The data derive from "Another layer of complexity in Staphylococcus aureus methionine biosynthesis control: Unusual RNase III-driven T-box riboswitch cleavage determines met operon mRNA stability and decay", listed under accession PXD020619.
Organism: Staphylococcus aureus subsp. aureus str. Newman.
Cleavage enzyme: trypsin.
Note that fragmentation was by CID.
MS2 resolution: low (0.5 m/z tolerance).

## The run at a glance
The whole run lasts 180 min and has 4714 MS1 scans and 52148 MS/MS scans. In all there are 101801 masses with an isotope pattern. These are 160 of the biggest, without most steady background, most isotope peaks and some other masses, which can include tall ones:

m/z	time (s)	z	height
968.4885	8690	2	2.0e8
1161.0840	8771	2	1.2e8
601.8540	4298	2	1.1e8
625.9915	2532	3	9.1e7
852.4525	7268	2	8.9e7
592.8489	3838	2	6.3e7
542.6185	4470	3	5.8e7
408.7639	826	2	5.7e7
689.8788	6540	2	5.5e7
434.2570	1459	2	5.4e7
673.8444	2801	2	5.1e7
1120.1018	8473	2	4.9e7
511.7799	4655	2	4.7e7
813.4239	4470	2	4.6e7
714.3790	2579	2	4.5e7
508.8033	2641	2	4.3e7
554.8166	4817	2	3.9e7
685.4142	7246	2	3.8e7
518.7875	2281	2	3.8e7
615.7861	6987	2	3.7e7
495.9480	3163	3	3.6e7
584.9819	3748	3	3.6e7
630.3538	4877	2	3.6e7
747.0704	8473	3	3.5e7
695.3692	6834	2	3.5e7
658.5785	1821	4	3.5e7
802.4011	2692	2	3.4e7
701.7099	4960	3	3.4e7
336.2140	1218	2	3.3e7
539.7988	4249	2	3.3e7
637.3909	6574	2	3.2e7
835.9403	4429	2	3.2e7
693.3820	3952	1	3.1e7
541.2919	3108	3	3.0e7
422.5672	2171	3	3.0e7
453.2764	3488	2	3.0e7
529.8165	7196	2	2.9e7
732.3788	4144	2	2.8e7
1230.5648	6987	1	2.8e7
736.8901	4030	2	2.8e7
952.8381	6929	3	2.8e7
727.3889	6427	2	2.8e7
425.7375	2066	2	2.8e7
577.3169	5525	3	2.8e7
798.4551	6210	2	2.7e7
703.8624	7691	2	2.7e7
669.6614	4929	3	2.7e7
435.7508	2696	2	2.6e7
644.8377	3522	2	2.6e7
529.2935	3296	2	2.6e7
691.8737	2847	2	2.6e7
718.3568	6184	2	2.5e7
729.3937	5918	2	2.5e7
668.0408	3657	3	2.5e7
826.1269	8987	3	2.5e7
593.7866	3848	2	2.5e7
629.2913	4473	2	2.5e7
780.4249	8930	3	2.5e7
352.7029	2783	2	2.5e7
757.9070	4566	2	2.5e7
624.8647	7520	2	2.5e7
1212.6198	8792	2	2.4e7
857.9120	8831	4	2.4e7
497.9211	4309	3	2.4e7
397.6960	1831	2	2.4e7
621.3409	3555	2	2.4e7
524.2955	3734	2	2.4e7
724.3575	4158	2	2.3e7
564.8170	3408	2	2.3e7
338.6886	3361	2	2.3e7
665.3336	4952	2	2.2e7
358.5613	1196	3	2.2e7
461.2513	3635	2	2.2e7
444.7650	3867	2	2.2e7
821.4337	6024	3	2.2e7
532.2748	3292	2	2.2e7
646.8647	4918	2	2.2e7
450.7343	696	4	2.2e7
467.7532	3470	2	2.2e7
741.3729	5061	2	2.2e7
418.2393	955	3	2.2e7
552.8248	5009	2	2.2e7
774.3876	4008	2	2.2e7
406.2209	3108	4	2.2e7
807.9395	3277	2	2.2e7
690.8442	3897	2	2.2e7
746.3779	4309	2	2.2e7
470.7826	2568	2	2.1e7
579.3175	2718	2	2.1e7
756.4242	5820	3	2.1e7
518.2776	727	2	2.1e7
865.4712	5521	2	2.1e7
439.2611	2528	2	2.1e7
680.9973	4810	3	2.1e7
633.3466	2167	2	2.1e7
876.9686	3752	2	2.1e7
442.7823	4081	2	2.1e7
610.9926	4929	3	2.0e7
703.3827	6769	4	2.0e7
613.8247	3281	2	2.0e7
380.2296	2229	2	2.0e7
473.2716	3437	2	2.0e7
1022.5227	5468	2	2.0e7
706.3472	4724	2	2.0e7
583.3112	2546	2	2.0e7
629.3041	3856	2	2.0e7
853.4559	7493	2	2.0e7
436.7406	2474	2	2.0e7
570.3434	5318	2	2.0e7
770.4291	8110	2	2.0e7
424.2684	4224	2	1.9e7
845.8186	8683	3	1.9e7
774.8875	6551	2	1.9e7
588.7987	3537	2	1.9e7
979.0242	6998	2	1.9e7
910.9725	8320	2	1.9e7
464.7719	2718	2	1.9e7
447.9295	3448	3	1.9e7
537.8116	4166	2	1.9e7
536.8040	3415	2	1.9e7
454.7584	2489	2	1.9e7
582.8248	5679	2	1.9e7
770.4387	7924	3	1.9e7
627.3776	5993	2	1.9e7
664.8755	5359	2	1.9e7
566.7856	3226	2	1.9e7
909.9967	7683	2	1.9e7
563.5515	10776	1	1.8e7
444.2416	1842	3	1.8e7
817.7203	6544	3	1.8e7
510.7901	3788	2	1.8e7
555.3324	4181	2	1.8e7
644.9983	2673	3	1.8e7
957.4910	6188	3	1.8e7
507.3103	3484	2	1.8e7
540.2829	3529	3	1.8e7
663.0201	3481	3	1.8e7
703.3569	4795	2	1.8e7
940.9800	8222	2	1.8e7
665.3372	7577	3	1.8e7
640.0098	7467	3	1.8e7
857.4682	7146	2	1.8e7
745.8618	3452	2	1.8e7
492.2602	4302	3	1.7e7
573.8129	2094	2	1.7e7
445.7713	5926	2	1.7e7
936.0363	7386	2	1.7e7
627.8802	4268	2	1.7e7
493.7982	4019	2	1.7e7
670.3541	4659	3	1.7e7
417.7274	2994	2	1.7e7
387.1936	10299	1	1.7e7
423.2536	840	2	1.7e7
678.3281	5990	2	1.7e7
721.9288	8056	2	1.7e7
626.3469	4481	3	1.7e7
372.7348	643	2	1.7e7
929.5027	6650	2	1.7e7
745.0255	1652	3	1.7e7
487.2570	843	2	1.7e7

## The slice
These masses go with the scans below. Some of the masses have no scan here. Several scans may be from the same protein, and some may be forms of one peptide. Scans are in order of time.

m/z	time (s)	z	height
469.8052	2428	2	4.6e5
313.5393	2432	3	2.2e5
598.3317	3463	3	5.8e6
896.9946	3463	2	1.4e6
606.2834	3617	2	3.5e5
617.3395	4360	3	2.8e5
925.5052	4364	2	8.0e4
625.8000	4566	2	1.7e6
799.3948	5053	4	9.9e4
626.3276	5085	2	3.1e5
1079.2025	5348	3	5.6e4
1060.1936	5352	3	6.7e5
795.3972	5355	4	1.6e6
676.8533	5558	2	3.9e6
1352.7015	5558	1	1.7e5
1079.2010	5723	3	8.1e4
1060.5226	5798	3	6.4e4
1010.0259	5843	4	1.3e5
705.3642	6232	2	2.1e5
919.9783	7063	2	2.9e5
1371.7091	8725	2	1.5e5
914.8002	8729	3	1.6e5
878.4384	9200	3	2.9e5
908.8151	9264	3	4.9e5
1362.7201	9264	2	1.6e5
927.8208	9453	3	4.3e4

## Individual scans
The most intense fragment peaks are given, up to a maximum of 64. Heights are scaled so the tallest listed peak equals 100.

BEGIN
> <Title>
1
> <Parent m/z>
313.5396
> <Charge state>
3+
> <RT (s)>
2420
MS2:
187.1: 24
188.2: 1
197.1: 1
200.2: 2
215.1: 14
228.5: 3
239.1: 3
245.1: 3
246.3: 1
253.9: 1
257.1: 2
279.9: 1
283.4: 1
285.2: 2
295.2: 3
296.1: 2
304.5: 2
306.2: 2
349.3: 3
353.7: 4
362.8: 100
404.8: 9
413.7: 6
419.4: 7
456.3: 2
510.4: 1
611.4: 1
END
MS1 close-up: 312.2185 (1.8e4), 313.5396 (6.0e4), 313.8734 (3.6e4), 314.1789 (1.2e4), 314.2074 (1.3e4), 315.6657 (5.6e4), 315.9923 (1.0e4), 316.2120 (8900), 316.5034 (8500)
Ranked matches:
1. TIITHILK (99%)
Source protein: D-3-phosphoglycerate dehydrogenase (serA, A0A0H3KDB7)
What each peak is: a2+ or y3++ at 187.1, b2+ or b4++ at 215.1, y6-H2O++ at 353.7, y6++ at 362.8, y7++ at 419.4

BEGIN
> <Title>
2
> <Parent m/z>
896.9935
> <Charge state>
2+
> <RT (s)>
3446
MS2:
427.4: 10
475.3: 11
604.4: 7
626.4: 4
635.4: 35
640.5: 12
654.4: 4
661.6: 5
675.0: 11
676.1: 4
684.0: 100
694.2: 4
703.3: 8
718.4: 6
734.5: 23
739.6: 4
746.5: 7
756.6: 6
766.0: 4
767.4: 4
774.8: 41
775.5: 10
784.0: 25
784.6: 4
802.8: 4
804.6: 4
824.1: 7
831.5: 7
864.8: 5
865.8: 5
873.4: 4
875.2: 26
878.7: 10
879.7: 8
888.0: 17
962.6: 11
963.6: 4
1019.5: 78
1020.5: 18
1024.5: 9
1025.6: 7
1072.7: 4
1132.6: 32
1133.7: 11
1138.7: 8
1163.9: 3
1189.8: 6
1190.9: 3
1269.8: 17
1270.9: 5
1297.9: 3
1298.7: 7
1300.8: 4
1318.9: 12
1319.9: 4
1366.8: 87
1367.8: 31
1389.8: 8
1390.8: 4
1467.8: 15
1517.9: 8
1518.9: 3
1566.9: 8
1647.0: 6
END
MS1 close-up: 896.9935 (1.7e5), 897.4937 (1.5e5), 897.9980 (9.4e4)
Ranked matches:
1. IIVTPHLGASTVEAQEK (99%)
Source protein: D-3-phosphoglycerate dehydrogenase (serA, A0A0H3KDB7)
What each peak is: b4+ at 427.4, y4+ at 475.3, y5+ at 604.4, y12-H2O++ at 626.4, y12++ at 635.4, b6+ at 661.6, y13-H2O++ at 675.0, y13++ at 684.0, y14++ at 734.5, a7+ at 746.5, b7-H2O+ at 756.6, b7+ at 774.8, y15++ at 784.0, y7+ at 804.6, prec-H2O++ at 888.0, y9+ at 962.6, y9+ iso1 at 963.6, y10+ at 1019.5, y10+ iso1 at 1020.5, b11-H2O+ at 1072.7, y11+ at 1132.6, y11+ iso1 at 1133.7, b12+ at 1189.8, b12+ iso1 at 1190.9, y12+ at 1269.8, y12+ iso1 at 1270.9, b13-H2O+ at 1300.8, b13+ at 1318.9, b13+ iso1 at 1319.9, y13+ at 1366.8, y13+ iso1 at 1367.8, b14+ at 1389.8, b14+ iso1 at 1390.8, y14+ at 1467.8, b15+ at 1517.9, b15+ iso1 at 1518.9, y15+ at 1566.9, b16+ at 1647.0

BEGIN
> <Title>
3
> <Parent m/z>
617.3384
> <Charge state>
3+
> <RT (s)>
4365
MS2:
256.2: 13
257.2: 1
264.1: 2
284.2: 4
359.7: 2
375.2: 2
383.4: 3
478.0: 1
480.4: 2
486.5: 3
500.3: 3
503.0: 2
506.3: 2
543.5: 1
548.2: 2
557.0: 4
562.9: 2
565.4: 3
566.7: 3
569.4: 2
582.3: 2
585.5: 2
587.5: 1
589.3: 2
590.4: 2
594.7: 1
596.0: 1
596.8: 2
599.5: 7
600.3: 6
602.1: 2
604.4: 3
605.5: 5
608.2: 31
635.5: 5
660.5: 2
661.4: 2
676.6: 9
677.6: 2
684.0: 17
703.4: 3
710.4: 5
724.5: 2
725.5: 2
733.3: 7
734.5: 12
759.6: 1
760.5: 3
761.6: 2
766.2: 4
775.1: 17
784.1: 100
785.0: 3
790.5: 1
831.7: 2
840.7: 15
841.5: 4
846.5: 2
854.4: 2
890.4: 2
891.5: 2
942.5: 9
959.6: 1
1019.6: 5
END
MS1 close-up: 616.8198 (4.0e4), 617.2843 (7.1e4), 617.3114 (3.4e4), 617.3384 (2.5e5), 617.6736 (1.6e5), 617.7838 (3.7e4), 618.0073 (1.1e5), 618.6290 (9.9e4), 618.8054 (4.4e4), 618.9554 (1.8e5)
Compared with scan 2, the neutral mass is about 57.02 Da heavier. The peaks in common include that scan's y5+, y10+, y12++, y13++, y14++ and y15++.
Ranked matches:
1. (+57.02)-IIVTPHLGASTVEAQEK (80%)
Source protein: D-3-phosphoglycerate dehydrogenase (serA, A0A0H3KDB7), if the peptide is right
What each peak is: a2+ at 256.2, b2+ at 284.2, b3+ at 383.4, y5+ at 604.4, y12++ at 635.5, y13++ at 684.0, y6+ at 703.4, y14++ at 734.5, y15-H2O++ at 775.1, y15++ at 784.1, y16++ at 840.7, y10+ at 1019.6

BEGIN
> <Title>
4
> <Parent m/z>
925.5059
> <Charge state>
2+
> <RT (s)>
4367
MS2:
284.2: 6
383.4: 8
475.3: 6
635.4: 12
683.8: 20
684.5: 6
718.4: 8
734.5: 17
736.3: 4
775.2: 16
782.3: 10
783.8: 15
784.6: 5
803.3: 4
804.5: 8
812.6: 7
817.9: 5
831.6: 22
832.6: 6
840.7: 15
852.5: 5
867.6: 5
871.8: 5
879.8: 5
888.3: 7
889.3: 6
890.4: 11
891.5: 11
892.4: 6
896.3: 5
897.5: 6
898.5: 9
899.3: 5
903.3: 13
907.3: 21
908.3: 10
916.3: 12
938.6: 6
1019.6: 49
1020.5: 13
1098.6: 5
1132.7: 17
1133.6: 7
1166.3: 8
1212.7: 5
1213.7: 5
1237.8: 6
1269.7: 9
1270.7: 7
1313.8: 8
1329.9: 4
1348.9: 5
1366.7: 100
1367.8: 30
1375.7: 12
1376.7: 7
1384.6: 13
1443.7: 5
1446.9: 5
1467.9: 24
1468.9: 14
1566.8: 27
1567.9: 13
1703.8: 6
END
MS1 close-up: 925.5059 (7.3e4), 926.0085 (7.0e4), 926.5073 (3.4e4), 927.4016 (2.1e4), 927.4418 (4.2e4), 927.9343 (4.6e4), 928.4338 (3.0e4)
Compared with scan 2, this peptide measures about 57.02 Da heavier. Shared peaks include scan 2's y12+, y12++, y13+, y13++, y14+, y14++, y15+ and y15++. Moved by the same mass: that scan's b6+ to 718.4, b7+ to 831.6, b13+ to 1375.7, b14+ to 1446.9, b16+ to 1703.8.
Ranked matches:
1. (+57.02)-IIVTPHLGASTVEAQEK (85%)
Source protein: D-3-phosphoglycerate dehydrogenase (serA, A0A0H3KDB7)
What each peak is: b2+ at 284.2, b3+ at 383.4, y4+ at 475.3, y12++ at 635.4, y13++ at 683.8, b6+ at 718.4, y14++ at 734.5, y15-H2O++ at 775.2, y15++ at 783.8, y7+ at 804.5, b7+ at 831.6, b7+ iso1 at 832.6, y16++ at 840.7, y10+ at 1019.6, y10+ iso1 at 1020.5, y11+ at 1132.7, y11+ iso1 at 1133.6, y12+ at 1269.7, y12+ iso1 at 1270.7, y13-H2O+ at 1348.9, y13+ at 1366.7, y13+ iso1 at 1367.8, b13+ at 1375.7, b13+ iso1 at 1376.7, b14+ at 1446.9, y14+ at 1467.9, y14+ iso1 at 1468.9, y15+ at 1566.8, y15+ iso1 at 1567.9, b16+ at 1703.8

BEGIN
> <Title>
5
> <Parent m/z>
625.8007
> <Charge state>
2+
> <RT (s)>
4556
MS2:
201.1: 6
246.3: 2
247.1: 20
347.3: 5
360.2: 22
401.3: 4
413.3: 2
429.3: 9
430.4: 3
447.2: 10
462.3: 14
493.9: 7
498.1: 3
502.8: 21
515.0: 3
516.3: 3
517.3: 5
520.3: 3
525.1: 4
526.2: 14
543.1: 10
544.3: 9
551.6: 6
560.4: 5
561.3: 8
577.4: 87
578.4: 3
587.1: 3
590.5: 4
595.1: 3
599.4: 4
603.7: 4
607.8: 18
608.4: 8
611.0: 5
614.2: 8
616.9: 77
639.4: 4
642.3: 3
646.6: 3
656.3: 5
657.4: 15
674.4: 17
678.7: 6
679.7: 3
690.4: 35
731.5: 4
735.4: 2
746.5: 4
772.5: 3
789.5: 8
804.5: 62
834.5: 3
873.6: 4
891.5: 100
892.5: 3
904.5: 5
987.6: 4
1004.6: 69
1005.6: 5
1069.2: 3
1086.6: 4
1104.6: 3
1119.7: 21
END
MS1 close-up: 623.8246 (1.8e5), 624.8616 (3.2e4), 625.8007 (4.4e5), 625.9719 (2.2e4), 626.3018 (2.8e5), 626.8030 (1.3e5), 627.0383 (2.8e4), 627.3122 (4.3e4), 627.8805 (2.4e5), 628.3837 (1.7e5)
Ranked matches:
1. MDLSNIDDTVK (99%)
Source protein: D-3-phosphoglycerate dehydrogenase (serA, A0A0H3KDB7)
What each peak is: y2+ at 246.3, b2+ at 247.1, y3+ at 347.3, b3+ at 360.2, b4-H2O+ at 429.3, b4-H2O+ iso1 at 430.4, b4+ at 447.2, y4+ at 462.3, y9++ at 502.8, b5+ at 561.3, y5+ at 577.4, y5+ iso1 at 578.4, prec-H2O++ at 616.9, b6-H2O+ at 656.3, b6-NH3+ at 657.4, b6+ at 674.4, y6+ at 690.4, b7-NH3+ at 772.5, b7+ at 789.5, y7+ at 804.5, y8-H2O+ at 873.6, y8+ at 891.5, y8+ iso1 at 892.5, b8+ at 904.5, y9+ at 1004.6, y9+ iso1 at 1005.6, b10-H2O+ at 1086.6, b10+ at 1104.6, y10+ at 1119.7

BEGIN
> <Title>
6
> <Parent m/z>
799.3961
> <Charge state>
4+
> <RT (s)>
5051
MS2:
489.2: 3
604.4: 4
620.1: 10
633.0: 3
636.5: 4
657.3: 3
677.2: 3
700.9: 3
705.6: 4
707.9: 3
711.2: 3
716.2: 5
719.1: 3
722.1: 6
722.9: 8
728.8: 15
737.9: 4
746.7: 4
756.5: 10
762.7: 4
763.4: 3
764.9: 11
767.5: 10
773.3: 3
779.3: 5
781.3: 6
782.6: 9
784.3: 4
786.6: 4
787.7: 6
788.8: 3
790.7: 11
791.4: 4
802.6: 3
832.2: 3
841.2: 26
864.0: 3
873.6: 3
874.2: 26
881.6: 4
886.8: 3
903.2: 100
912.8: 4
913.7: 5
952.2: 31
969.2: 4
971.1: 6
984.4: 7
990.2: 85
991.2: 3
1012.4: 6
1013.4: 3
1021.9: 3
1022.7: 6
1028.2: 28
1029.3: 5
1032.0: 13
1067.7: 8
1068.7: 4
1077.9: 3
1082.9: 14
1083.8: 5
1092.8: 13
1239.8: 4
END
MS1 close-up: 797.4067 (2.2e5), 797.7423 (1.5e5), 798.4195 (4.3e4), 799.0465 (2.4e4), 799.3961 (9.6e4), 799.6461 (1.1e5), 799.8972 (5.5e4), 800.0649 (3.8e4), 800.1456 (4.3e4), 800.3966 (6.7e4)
Ranked matches:
1. INNFSVDLKPNQYQIVSYHNDTPGM(+15.99)VGK (90%)
Source protein: D-3-phosphoglycerate dehydrogenase (serA, A0A0H3KDB7)
What each peak is: y6+ at 604.4, y7+ at 705.6, y14++ or b13++ at 767.5, b7+ at 790.7, y23+++ at 874.2, y24+++ at 903.2, y25+++ at 952.2, y26+++ at 990.2, y27+++ at 1028.2, b9+ at 1032.0, y19++ at 1082.9

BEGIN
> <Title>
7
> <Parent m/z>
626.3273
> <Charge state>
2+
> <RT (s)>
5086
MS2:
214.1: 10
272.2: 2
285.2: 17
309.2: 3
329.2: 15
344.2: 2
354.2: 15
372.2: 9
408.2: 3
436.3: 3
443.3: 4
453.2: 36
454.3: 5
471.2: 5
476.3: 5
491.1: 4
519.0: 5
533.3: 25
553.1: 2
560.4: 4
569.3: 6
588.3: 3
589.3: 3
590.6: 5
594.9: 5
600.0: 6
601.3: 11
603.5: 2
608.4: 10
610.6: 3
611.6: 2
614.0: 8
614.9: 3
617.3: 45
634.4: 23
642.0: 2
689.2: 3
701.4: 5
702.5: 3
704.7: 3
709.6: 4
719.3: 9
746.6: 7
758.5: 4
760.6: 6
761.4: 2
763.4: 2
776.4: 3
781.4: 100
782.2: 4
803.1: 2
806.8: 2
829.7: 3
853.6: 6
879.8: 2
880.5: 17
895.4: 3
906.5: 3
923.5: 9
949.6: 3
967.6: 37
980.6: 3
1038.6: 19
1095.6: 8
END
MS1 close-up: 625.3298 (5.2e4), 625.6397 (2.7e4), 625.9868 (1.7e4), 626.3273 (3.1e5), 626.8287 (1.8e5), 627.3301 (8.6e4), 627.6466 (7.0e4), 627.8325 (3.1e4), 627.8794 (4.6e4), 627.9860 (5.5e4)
Ranked matches:
1. (+57.02)-VGASVFTGFGPR (80%)
Source protein: D-3-phosphoglycerate dehydrogenase (serA, A0A0H3KDB7), if the peptide is right
What each peak is: b2+ at 214.1, y2+ at 272.2, b3+ at 285.2, y3+ at 329.2, a4+ at 344.2, b4-H2O+ at 354.2, b4+ at 372.2, a5+ at 443.3, b5-H2O+ at 453.2, b5+ at 471.2, y4+ at 476.3, y5+ at 533.3, b6-NH3+ at 601.3, prec-H2O++ at 617.3, y6+ at 634.4, b7-H2O+ at 701.4, b7+ at 719.3, b8-H2O+ at 758.5, y7-H2O+ at 763.4, b8+ at 776.4, y7+ at 781.4, y8+ at 880.5, b9+ at 923.5, y9-H2O+ at 949.6, y9+ at 967.6, b10+ at 980.6, y10+ at 1038.6, y11+ at 1095.6

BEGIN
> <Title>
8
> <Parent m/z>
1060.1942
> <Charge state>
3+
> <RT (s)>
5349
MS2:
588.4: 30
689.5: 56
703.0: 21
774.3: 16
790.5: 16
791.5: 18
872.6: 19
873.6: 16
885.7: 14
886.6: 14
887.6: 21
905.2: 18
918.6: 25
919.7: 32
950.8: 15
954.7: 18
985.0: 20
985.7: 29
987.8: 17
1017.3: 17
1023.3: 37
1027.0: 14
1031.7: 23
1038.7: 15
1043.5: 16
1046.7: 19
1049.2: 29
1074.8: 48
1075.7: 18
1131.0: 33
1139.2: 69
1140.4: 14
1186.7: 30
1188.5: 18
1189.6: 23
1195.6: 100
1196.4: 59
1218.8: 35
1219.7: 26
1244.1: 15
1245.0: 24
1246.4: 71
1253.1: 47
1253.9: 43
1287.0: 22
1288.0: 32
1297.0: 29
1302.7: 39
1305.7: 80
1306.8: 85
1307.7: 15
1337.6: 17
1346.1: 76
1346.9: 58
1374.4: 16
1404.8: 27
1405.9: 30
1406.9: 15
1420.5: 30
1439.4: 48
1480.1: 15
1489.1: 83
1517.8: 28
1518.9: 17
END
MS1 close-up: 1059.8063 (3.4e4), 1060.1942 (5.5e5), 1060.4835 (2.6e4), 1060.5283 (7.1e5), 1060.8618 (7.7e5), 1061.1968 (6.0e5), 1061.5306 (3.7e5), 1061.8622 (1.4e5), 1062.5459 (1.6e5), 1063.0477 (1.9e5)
Against scan 6, the neutral mass is about 15.99 Da lighter. Recurring here: that scan's b7+ and b9+. Shifted by that mass, divided by the ion's charge: scan 6's y6+ to 588.4, y7+ to 689.5, y19++ to 1074.8.
Ranked matches:
1. INNFSVDLKPNQYQIVSYHNDTPGMVGK (90%)
Source protein: D-3-phosphoglycerate dehydrogenase (serA, A0A0H3KDB7)
What each peak is: y6+ at 588.4, y7+ at 689.5, y13++ at 703.0, b7+ at 790.5, y16++ at 905.2, y9+ at 918.6, b9+ at 1031.7, y10-NH3+ at 1038.7, y19++ at 1074.8, b19++ at 1131.0, b20++ at 1188.5, y21++ at 1195.6, y11+ at 1218.8, y11+ iso1 at 1219.7, y22++ at 1253.1, y12+ at 1305.7, y24++ at 1346.1, y13+ at 1404.8, y13+ iso1 at 1405.9, y14+ at 1517.8, y14+ iso1 at 1518.9

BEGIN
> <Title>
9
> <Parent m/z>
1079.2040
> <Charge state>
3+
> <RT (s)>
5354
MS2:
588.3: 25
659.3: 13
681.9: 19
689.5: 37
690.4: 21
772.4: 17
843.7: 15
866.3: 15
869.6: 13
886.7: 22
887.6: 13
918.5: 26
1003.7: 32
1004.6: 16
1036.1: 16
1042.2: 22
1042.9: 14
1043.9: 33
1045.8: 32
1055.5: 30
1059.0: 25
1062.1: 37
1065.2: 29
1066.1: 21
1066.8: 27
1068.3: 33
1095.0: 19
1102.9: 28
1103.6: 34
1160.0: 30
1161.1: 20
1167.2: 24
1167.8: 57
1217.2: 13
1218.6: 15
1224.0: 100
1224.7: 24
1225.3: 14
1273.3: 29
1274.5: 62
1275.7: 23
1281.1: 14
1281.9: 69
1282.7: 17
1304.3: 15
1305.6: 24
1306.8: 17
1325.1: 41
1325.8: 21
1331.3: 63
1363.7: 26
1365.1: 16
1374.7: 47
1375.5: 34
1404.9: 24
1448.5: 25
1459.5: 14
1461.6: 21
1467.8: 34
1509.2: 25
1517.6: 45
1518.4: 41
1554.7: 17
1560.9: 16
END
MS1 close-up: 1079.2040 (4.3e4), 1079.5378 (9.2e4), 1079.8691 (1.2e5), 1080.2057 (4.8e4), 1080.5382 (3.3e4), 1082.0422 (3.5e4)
Ranked matches: unidentified

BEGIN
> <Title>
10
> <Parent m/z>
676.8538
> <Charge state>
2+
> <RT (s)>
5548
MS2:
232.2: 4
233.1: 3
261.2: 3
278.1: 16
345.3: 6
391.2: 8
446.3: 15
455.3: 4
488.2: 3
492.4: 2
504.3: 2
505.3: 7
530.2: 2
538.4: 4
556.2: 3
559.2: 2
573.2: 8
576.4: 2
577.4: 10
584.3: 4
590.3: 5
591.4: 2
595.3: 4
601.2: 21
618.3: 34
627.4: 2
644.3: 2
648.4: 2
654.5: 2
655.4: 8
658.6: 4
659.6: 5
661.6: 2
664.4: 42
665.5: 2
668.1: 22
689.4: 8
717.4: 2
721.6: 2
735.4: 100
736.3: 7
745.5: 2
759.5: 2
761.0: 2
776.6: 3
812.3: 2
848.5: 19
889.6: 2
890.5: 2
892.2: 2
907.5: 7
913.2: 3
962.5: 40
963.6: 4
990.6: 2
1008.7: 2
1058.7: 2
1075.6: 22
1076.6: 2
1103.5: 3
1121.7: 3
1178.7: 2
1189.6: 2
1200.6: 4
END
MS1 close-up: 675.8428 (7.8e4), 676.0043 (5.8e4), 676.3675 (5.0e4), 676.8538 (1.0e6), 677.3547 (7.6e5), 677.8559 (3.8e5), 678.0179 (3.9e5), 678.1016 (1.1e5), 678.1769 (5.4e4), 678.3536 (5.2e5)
Ranked matches:
1. YNINIASMTLGR (99%)
Source protein: D-3-phosphoglycerate dehydrogenase (serA, A0A0H3KDB7)
What each peak is: y2+ at 232.2, b2-NH3+ at 261.2, b2+ at 278.1, y3+ at 345.3, b3+ at 391.2, y4+ at 446.3, b4-NH3+ at 488.2, b4+ at 505.3, y10++ at 538.4, y5+ at 577.4, a5+ at 590.3, y11++ at 595.3, b5-NH3+ at 601.2, b5+ at 618.3, y6+ at 664.4, y6+ iso1 at 665.5, prec-H2O++ at 668.1, b6+ at 689.4, y7-H2O+ at 717.4, y7+ at 735.4, y7+ iso1 at 736.3, b7-NH3+ at 759.5, b7+ at 776.6, y8+ at 848.5, b8-H2O+ at 889.6, b8+ at 907.5, y9+ at 962.5, y9+ iso1 at 963.6, b9+ at 1008.7, y10-NH3+ at 1058.7, y10+ at 1075.6, y10+ iso1 at 1076.6, b10-H2O+ at 1103.5, b10+ at 1121.7, b11+ at 1178.7

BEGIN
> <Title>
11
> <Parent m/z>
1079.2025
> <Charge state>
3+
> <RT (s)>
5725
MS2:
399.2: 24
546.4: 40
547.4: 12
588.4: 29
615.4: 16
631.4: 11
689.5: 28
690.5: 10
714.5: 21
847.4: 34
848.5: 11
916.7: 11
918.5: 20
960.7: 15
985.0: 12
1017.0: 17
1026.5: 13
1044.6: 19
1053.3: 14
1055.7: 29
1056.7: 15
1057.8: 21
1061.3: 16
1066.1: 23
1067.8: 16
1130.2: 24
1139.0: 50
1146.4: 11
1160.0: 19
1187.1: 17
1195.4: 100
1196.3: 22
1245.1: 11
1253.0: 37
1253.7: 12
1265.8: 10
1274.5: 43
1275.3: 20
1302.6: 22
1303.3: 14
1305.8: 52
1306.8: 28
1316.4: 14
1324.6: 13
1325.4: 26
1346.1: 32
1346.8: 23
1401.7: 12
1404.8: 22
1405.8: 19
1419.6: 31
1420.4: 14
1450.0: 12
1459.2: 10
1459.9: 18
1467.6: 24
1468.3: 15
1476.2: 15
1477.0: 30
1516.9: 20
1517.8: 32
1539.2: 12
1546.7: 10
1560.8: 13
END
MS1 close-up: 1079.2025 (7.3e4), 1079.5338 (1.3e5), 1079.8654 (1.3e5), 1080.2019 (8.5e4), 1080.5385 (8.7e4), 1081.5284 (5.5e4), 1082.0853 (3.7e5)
Relative to scan 8, this peptide measures about 57.02 Da heavier. The peaks in common include that scan's y7+, y9+, y12+, y13+, y14+, y21++, y22++ and y24++. Moved by the same mass: that scan's b7+ to 847.4.
Ranked matches:
1. (+57.02)-INNFSVDLKPNQYQIVSYHNDTPGMVGK (75%)
Source protein: D-3-phosphoglycerate dehydrogenase (serA, A0A0H3KDB7), if the peptide is right
What each peak is: b3+ at 399.2, b4+ at 546.4, b4+ iso1 at 547.4, y6+ at 588.4, b5-H2O+ at 615.4, y7+ at 689.5, y7+ iso1 at 690.5, b12++ or b6-H2O+ at 714.5, b7+ at 847.4, b7+ iso1 at 848.5, b15++ at 916.7, y9+ at 918.5, y18++ at 1026.5, y10+ at 1055.7, y10+ iso1 at 1056.7, y20++ at 1139.0, b19++ at 1160.0, y21++ at 1195.4, y22++ at 1253.0, b21++ at 1274.5, y23++ at 1302.6, y12+ at 1305.8, y12+ iso1 at 1306.8, b22++ at 1324.6, y24++ at 1346.1, b24++ at 1401.7, y13+ at 1404.8, y13+ iso1 at 1405.8, y25++ at 1419.6, y26++ at 1476.2, b26++ at 1516.9, y14+ at 1517.8

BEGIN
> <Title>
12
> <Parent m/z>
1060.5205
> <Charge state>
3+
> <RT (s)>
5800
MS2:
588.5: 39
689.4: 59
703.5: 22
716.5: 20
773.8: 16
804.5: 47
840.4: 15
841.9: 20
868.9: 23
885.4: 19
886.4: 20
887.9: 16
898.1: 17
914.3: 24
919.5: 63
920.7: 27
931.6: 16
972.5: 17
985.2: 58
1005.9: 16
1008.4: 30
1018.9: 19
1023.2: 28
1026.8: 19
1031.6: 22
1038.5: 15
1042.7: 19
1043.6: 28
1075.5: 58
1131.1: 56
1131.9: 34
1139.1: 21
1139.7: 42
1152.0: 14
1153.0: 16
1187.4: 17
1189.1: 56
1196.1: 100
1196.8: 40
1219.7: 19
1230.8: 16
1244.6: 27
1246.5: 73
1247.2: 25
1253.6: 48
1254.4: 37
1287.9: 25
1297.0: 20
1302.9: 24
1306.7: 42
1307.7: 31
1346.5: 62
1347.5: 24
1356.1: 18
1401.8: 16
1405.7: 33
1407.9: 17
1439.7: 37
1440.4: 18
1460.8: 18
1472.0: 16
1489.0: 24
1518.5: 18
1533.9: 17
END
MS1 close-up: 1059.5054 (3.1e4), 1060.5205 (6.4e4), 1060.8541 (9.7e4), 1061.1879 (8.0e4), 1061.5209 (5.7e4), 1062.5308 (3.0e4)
Compared with scan 8, this peptide measures about 0.98 Da heavier. Shared peaks include that scan's b9+, b19++, y6+, y7+, y21++ and y24++.
Ranked matches:
1. INNFSVDLKPNQYQIVSYHN(+0.98)DTPGMVGK (98%)
Source protein: D-3-phosphoglycerate dehydrogenase (serA, A0A0H3KDB7)
What each peak is: y6+ at 588.5, y7+ at 689.4, y13++ at 703.5, y8+ at 804.5, y24+++ at 898.1, y9+ at 919.5, y9+ iso1 at 920.7, y26+++ at 985.2, y27+++ at 1023.2, y18++ at 1026.8, b9+ at 1031.6, y19++ at 1075.5, b19++ at 1131.1, y20++ at 1139.1, b20++ at 1189.1, y21++ at 1196.1, y11+ at 1219.7, b21++ at 1246.5, y22++ at 1253.6, b22-H2O++ at 1287.9, b22++ at 1297.0, y23++ at 1302.9, y12+ at 1306.7, y12+ iso1 at 1307.7, y24++ at 1346.5, y13+ at 1405.7, b25++ at 1439.7, b26++ at 1489.0, b13+ or y27++ at 1533.9

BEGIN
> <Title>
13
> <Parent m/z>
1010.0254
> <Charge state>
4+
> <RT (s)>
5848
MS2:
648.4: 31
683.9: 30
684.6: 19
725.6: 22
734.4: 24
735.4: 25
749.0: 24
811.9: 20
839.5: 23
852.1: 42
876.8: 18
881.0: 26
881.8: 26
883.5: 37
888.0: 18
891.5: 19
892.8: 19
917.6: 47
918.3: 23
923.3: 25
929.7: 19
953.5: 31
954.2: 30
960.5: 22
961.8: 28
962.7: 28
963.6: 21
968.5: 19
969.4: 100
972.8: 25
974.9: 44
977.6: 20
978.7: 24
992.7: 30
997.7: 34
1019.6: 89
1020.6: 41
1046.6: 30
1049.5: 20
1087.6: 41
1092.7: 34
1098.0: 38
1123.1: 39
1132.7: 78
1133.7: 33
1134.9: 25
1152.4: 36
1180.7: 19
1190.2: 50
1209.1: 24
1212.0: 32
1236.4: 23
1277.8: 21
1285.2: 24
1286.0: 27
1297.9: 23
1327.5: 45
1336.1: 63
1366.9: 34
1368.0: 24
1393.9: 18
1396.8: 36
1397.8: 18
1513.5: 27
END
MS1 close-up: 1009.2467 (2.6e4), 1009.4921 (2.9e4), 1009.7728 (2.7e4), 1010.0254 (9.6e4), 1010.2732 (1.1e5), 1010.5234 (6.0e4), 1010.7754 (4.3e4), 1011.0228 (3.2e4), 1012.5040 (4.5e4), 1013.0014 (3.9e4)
Ranked matches:
1. AAIDVFEHEPATDSPLVAHDKIIVTPHLGASTVEAQEK at M+1 (85%)
Source protein: D-3-phosphoglycerate dehydrogenase (serA, A0A0H3KDB7)
What each peak is: y13++ at 683.9, y21+++ or b21+++ at 749.0, y24+++ at 852.1, y25+++ at 881.0, b8+ at 883.5, y8+ at 891.5, y10+ at 1019.6, y10+ iso1 at 1020.6, y31+++ at 1098.0, y11+ at 1132.7, y11+ iso1 at 1133.7, b11+ at 1180.7, b35+++ at 1212.0, b24++ at 1285.2, b25++ at 1336.1, y13+ at 1366.9, y13+ iso1 at 1368.0, b13+ at 1396.8, b13+ iso1 at 1397.8

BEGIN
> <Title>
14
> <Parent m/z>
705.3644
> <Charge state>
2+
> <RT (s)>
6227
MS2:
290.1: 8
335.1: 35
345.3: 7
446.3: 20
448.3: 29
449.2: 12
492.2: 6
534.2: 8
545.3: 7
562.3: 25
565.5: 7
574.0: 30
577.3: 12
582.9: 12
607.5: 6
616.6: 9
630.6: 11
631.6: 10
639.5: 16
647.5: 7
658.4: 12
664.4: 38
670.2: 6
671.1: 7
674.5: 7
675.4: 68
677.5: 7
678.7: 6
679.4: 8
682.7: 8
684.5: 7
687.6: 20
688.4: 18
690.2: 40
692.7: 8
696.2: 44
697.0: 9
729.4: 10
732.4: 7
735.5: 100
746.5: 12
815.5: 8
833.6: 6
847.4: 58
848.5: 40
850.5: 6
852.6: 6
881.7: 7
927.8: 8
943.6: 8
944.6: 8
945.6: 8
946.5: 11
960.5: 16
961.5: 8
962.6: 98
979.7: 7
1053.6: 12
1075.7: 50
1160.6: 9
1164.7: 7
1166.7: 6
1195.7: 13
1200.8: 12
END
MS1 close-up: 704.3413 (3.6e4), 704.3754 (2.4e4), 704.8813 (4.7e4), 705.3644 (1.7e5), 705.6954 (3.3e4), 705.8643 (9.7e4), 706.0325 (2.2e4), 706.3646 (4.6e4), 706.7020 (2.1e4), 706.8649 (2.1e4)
Relative to scan 10, this peptide measures about 57.02 Da heavier. Shared peaks include that scan's y3+, y4+, y5+, y6+, y7+, y9+ and y10+. Moved by the same mass: that scan's b2+ to 335.1, b3+ to 448.3, b4+ to 562.3, b5+ to 675.4, b6+ to 746.5.
Ranked matches:
1. (+57.02)-YNINIASMTLGR (55%)
Source protein: D-3-phosphoglycerate dehydrogenase (serA, A0A0H3KDB7), if the peptide is right
What each peak is: b2+ at 335.1, y3+ at 345.3, y4+ at 446.3, b3+ at 448.3, a4+ at 534.2, b4-NH3+ at 545.3, b4+ at 562.3, y5+ at 577.3, b5-NH3+ at 658.4, y6+ at 664.4, b5+ at 675.4, prec-H2O++ at 696.2, b6-NH3+ at 729.4, y7+ at 735.5, b6+ at 746.5, b7-H2O+ at 815.5, b7+ at 833.6, b8-H2O+ at 946.5, y9+ at 962.6, y10+ at 1075.7, b10-H2O+ at 1160.6

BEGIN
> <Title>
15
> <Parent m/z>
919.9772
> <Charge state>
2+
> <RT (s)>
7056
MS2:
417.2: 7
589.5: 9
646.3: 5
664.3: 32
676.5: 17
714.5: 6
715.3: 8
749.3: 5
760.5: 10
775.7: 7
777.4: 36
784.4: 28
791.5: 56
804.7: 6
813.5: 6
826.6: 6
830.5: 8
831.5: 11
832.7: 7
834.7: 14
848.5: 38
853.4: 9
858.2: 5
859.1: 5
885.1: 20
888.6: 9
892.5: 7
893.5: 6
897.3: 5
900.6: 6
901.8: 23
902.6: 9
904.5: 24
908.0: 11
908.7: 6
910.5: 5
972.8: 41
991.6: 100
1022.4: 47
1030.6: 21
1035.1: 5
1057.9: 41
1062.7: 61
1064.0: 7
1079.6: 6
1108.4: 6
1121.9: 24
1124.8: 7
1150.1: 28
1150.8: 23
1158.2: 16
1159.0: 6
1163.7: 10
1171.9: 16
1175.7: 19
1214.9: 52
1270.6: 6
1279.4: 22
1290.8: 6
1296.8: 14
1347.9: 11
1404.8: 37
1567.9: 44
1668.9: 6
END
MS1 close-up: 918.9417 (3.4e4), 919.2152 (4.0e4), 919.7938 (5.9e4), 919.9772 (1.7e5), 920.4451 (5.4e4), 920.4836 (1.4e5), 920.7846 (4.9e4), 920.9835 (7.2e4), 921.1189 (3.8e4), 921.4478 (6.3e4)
Ranked matches:
1. (+57.02)-ITYGGDLASIDSSLLTR (70%)
Source protein: D-3-phosphoglycerate dehydrogenase (serA, A0A0H3KDB7), if the peptide is right
What each peak is: b3-H2O+ at 417.2, y5+ at 589.5, b6-H2O+ at 646.3, b6+ at 664.3, y6+ at 676.5, a7+ at 749.3, y15-H2O++ at 775.7, b7+ at 777.4, y15++ at 784.4, y7+ at 791.5, b8-H2O+ at 830.5, b8-NH3+ at 831.5, b8+ at 848.5, y8+ at 904.5, y9+ at 991.6, b10-H2O+ at 1030.6, y10+ at 1062.7, b11+ at 1163.7, y11+ at 1175.7, y12+ at 1290.8, y13+ at 1347.9, y14+ at 1404.8, y15+ at 1567.9, y16+ at 1668.9

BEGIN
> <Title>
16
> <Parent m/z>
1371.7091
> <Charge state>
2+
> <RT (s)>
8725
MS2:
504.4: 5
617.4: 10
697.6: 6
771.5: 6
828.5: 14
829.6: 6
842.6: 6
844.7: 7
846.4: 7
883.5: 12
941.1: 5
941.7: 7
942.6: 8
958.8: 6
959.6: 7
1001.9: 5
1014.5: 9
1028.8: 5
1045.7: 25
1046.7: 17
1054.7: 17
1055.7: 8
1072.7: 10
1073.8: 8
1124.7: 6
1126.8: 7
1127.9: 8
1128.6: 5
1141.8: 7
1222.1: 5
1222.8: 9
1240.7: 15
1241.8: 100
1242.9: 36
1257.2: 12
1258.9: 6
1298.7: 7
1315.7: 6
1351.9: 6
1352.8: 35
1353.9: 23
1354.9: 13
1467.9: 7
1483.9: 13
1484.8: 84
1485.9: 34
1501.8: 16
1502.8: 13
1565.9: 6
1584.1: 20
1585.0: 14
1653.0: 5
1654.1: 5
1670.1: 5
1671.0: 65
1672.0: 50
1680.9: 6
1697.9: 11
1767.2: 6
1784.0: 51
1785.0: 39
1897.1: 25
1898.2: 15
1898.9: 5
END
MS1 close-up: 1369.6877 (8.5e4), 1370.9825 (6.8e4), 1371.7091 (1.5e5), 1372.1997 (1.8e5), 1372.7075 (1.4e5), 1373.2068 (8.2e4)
Ranked matches:
1. TEAGGDALMILSVDQPVSNNIIDELK (90%)
Source protein: D-3-phosphoglycerate dehydrogenase (serA, A0A0H3KDB7)
What each peak is: y4+ at 504.4, y5+ at 617.4, b9-H2O+ at 828.5, b9-H2O+ iso1 at 829.6, y7+ at 844.7, b9+ at 846.4, y16-H2O++ at 883.5, y8+ at 958.8, b10+ at 959.6, y18++ at 1014.5, y9+ at 1045.7, y9+ iso1 at 1046.7, b11-H2O+ at 1054.7, b11-H2O+ iso1 at 1055.7, b11+ at 1072.7, b11+ iso1 at 1073.8, y10-H2O+ at 1126.8, b12-H2O+ at 1141.8, b13-H2O+ at 1240.7, y11+ at 1241.8, y11+ iso1 at 1242.9, b13+ at 1258.9, y12-H2O+ at 1351.9, y12-NH3+ at 1352.8, y12-NH3+ iso1 at 1353.9, y13-NH3+ at 1467.9, b15-H2O+ at 1483.9, y13+ at 1484.8, y13+ iso1 at 1485.9, b15+ at 1501.8, b15+ iso1 at 1502.8, y14-H2O+ at 1565.9, y14+ at 1584.1, y14+ iso1 at 1585.0, y15-H2O+ at 1653.0, y15-H2O+ iso1 at 1654.1, y15+ at 1671.0, y15+ iso1 at 1672.0, b17-NH3+ at 1680.9, b17+ at 1697.9, y16+ at 1784.0, y17+ at 1897.1, y17+ iso1 at 1898.2, b19+ at 1898.9

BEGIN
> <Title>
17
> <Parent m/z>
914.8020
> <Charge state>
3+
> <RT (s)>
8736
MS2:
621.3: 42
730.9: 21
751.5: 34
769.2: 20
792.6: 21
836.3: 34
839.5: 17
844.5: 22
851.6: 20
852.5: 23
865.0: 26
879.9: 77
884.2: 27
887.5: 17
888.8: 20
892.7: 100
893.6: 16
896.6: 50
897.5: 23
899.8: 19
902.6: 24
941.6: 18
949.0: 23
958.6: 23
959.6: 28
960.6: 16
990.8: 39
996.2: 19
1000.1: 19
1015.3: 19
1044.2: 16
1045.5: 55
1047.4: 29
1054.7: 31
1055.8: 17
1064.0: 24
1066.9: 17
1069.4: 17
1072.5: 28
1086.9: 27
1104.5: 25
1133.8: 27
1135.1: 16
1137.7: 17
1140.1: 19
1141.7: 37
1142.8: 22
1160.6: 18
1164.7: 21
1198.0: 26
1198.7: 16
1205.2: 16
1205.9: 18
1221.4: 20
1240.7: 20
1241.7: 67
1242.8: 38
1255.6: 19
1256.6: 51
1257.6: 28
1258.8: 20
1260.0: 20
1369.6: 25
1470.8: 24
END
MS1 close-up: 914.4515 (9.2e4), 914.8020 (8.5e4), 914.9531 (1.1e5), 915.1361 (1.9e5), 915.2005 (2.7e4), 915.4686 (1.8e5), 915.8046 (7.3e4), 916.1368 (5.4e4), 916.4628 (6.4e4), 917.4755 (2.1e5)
The same neutral mass as scan 16, in a different charge state and at about the same time. Recurring here: scan 16's b10+, b11+, y7+, y8+, y9+ and y11+.
Ranked matches:
1. TEAGGDALMILSVDQPVSNNIIDELK (99%)
Source protein: D-3-phosphoglycerate dehydrogenase (serA, A0A0H3KDB7)
What each peak is: b15++ at 751.5, y14++ at 792.6, y15++ at 836.3, y7+ at 844.5, y16++ at 892.7, y17++ at 949.0, y8+ at 958.6, b10+ at 959.6, b10+ iso1 at 960.6, y9+ at 1045.5, b21-H2O++ at 1054.7, b11+ at 1072.5, y23++ at 1221.4, y11+ at 1241.7, y11+ iso1 at 1242.8, y24++ at 1256.6, y12+ at 1369.6

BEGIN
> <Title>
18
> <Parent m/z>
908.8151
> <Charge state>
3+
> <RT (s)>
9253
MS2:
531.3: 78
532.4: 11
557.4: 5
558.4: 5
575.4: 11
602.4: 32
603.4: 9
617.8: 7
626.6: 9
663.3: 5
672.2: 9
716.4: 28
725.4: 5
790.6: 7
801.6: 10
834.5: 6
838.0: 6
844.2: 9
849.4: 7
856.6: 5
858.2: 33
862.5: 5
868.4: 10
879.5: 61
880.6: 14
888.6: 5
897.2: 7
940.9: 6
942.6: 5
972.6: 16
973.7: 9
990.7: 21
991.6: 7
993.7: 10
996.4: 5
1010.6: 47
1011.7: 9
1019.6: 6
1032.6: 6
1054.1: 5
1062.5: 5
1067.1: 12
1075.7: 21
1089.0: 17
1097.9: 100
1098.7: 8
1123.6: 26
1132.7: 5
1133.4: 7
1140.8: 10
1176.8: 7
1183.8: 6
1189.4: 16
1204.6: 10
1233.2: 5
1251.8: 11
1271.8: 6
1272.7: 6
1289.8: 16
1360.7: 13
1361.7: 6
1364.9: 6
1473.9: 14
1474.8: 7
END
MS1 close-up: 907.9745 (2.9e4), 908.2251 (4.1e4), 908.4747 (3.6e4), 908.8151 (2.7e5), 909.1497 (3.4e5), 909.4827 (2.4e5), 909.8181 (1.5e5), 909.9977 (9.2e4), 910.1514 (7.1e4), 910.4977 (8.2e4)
Ranked matches:
1. SFINLSQTVGELAIQLMYNAPSSIK (99%)
Source protein: D-3-phosphoglycerate dehydrogenase (serA, A0A0H3KDB7)
What each peak is: y5+ at 531.3, y5+ iso1 at 532.4, b5-H2O+ at 557.4, b5+ at 575.4, y6+ at 602.4, y6+ iso1 at 603.4, y11++ at 626.6, y7+ at 716.4, b7+ at 790.6, b15++ at 801.6, b16++ at 858.2, y8-NH3+ at 862.5, y16++ at 868.4, y8+ at 879.5, y8+ iso1 at 880.6, b9-H2O+ at 972.6, b9-H2O+ iso1 at 973.7, b9+ at 990.7, b9+ iso1 at 991.6, y9+ at 1010.6, y9+ iso1 at 1011.7, y20++ at 1075.7, b20++ at 1097.9, y10+ at 1123.6, b11+ at 1176.8, y22++ at 1189.4, b23++ at 1233.2, y11+ at 1251.8, b12-NH3+ at 1272.7, b24++ or b12+ at 1289.8, b13+ at 1360.7, b13+ iso1 at 1361.7, y12+ at 1364.9, b14+ at 1473.9, b14+ iso1 at 1474.8

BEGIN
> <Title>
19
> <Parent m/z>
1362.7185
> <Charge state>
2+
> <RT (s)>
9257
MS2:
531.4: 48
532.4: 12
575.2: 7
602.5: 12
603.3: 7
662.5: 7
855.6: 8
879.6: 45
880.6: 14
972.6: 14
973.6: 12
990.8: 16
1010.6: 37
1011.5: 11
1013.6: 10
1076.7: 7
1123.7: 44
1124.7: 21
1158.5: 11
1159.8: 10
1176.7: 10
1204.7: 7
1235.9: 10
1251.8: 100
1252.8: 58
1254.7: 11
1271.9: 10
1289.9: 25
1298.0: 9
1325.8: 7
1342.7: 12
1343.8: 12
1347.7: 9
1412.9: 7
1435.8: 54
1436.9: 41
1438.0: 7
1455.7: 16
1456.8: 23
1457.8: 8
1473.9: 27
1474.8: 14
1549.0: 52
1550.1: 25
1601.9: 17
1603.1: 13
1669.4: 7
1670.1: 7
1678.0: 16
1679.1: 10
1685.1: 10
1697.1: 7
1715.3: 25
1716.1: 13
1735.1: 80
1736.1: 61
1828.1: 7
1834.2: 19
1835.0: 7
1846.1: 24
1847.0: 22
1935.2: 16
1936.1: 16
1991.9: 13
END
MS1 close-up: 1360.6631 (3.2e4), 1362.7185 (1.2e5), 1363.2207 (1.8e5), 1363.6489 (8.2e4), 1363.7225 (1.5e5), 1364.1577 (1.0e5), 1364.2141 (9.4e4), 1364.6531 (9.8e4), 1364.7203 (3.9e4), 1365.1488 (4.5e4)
Same neutral mass as scan 18, at another charge and at about the same time. Recurring here: scan 18's b11+, b14+, y5+, y6+, y8+, y9+, y10+ and y11+.
Ranked matches:
1. SFINLSQTVGELAIQLMYNAPSSIK (99%)
Source protein: D-3-phosphoglycerate dehydrogenase (serA, A0A0H3KDB7)
What each peak is: y5+ at 531.4, y5+ iso1 at 532.4, y6+ at 602.5, b6+ at 662.5, y8+ at 879.6, y8+ iso1 at 880.6, b9-H2O+ at 972.6, b9+ at 990.8, y9+ at 1010.6, y9+ iso1 at 1011.5, y10+ at 1123.7, y10+ iso1 at 1124.7, b11-NH3+ at 1159.8, b11+ at 1176.7, y11+ at 1251.8, y11+ iso1 at 1252.8, b12-H2O+ at 1271.9, b12+ at 1289.9, y13+ at 1435.8, y13+ iso1 at 1436.9, b14-NH3+ at 1456.8, b14-NH3+ iso1 at 1457.8, b14+ at 1473.9, b14+ iso1 at 1474.8, y14+ at 1549.0, y14+ iso1 at 1550.1, b15+ at 1601.9, y15+ at 1678.0, y15+ iso1 at 1679.1, b16-H2O+ at 1697.1, y16+ at 1735.1, y16+ iso1 at 1736.1, b17-H2O+ at 1828.1, y17+ at 1834.2, y17+ iso1 at 1835.0, b17+ at 1846.1, b17+ iso1 at 1847.0, y18+ at 1935.2, y18+ iso1 at 1936.1

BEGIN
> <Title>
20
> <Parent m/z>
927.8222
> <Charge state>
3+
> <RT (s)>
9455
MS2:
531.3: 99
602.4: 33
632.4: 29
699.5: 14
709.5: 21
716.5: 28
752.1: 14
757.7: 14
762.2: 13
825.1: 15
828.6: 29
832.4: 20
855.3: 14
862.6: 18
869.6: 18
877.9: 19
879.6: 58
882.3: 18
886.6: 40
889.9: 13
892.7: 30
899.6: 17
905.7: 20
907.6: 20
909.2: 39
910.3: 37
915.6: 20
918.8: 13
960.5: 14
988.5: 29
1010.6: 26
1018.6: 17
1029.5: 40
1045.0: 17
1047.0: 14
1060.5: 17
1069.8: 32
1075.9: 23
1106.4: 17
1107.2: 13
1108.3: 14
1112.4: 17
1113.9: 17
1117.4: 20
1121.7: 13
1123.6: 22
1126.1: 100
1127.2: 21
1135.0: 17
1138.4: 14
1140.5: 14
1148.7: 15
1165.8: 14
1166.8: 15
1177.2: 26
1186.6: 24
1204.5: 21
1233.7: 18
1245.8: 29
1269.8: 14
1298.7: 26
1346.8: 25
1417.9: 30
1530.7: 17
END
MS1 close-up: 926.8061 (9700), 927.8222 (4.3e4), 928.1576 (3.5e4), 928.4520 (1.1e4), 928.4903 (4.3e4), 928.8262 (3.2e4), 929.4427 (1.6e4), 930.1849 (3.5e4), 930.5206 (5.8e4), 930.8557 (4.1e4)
Compared with scan 18, this peptide measures about 57.02 Da heavier. Shared peaks include scan 18's y5+, y6+, y7+, y8+, y9+, y10+ and y20++. Moved by the same mass, divided by the ion's charge: scan 18's b5+ to 632.4, b11+ to 1233.7, b16++ to 886.6, b20++ to 1126.1.
Ranked matches:
1. (+57.02)-SFINLSQTVGELAIQLMYNAPSSIK (65%)
Source protein: D-3-phosphoglycerate dehydrogenase (serA, A0A0H3KDB7), if the peptide is right
What each peak is: y5+ at 531.3, y6+ at 602.4, b5+ at 632.4, b13++ or y13-H2O++ at 709.5, y7+ at 716.5, y8+ at 879.6, b16++ at 886.6, y9+ at 1010.6, y20++ at 1075.9, y10+ at 1123.6, b20++ at 1126.1, b21-H2O++ at 1165.8, b11+ at 1233.7, y23++ at 1245.8, b12+ at 1346.8, b13+ or y13-H2O+ at 1417.9

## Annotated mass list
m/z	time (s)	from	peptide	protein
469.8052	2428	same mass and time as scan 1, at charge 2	TIITHILK	serA
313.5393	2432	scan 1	TIITHILK	serA
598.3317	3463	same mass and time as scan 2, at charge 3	IIVTPHLGASTVEAQEK	serA
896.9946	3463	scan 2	IIVTPHLGASTVEAQEK	serA
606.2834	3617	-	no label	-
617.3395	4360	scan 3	(+57.02)-IIVTPHLGASTVEAQEK (uncertain)	serA, if the peptide is right
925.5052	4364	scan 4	(+57.02)-IIVTPHLGASTVEAQEK	serA
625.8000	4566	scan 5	MDLSNIDDTVK	serA
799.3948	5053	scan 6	INNFSVDLKPNQYQIVSYHNDTPGM(+15.99)VGK	serA
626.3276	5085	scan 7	(+57.02)-VGASVFTGFGPR (uncertain)	serA, if the peptide is right
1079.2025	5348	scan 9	no label	-
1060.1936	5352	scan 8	INNFSVDLKPNQYQIVSYHNDTPGMVGK	serA
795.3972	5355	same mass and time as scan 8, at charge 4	INNFSVDLKPNQYQIVSYHNDTPGMVGK	serA
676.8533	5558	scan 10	YNINIASMTLGR	serA
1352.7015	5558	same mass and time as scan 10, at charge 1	YNINIASMTLGR	serA
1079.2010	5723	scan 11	(+57.02)-INNFSVDLKPNQYQIVSYHNDTPGMVGK (uncertain)	serA, if the peptide is right
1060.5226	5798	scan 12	INNFSVDLKPNQYQIVSYHN(+0.98)DTPGMVGK	serA
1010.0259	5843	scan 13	AAIDVFEHEPATDSPLVAHDKIIVTPHLGASTVEAQEK at M+1	serA
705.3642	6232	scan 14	(+57.02)-YNINIASMTLGR (uncertain)	serA, if the peptide is right
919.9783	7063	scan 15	(+57.02)-ITYGGDLASIDSSLLTR (uncertain)	serA, if the peptide is right
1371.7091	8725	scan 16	TEAGGDALMILSVDQPVSNNIIDELK	serA
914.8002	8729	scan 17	TEAGGDALMILSVDQPVSNNIIDELK	serA
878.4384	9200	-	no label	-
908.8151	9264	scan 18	SFINLSQTVGELAIQLMYNAPSSIK	serA
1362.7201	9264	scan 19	SFINLSQTVGELAIQLMYNAPSSIK	serA
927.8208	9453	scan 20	(+57.02)-SFINLSQTVGELAIQLMYNAPSSIK (uncertain)	serA, if the peptide is right

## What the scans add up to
- Scans 1, 2, 4, 5, 6, 8, 10, 12, 13, 16, 17, 18 and 19: 8 peptides of D-3-phosphoglycerate dehydrogenase (serA, A0A0H3KDB7). These scans cover residues 255-292, 319-354, 372-379, 445-472 and 480-517 of its 534 residues. Scans 3, 7, 11, 14, 15 and 20 may belong here too.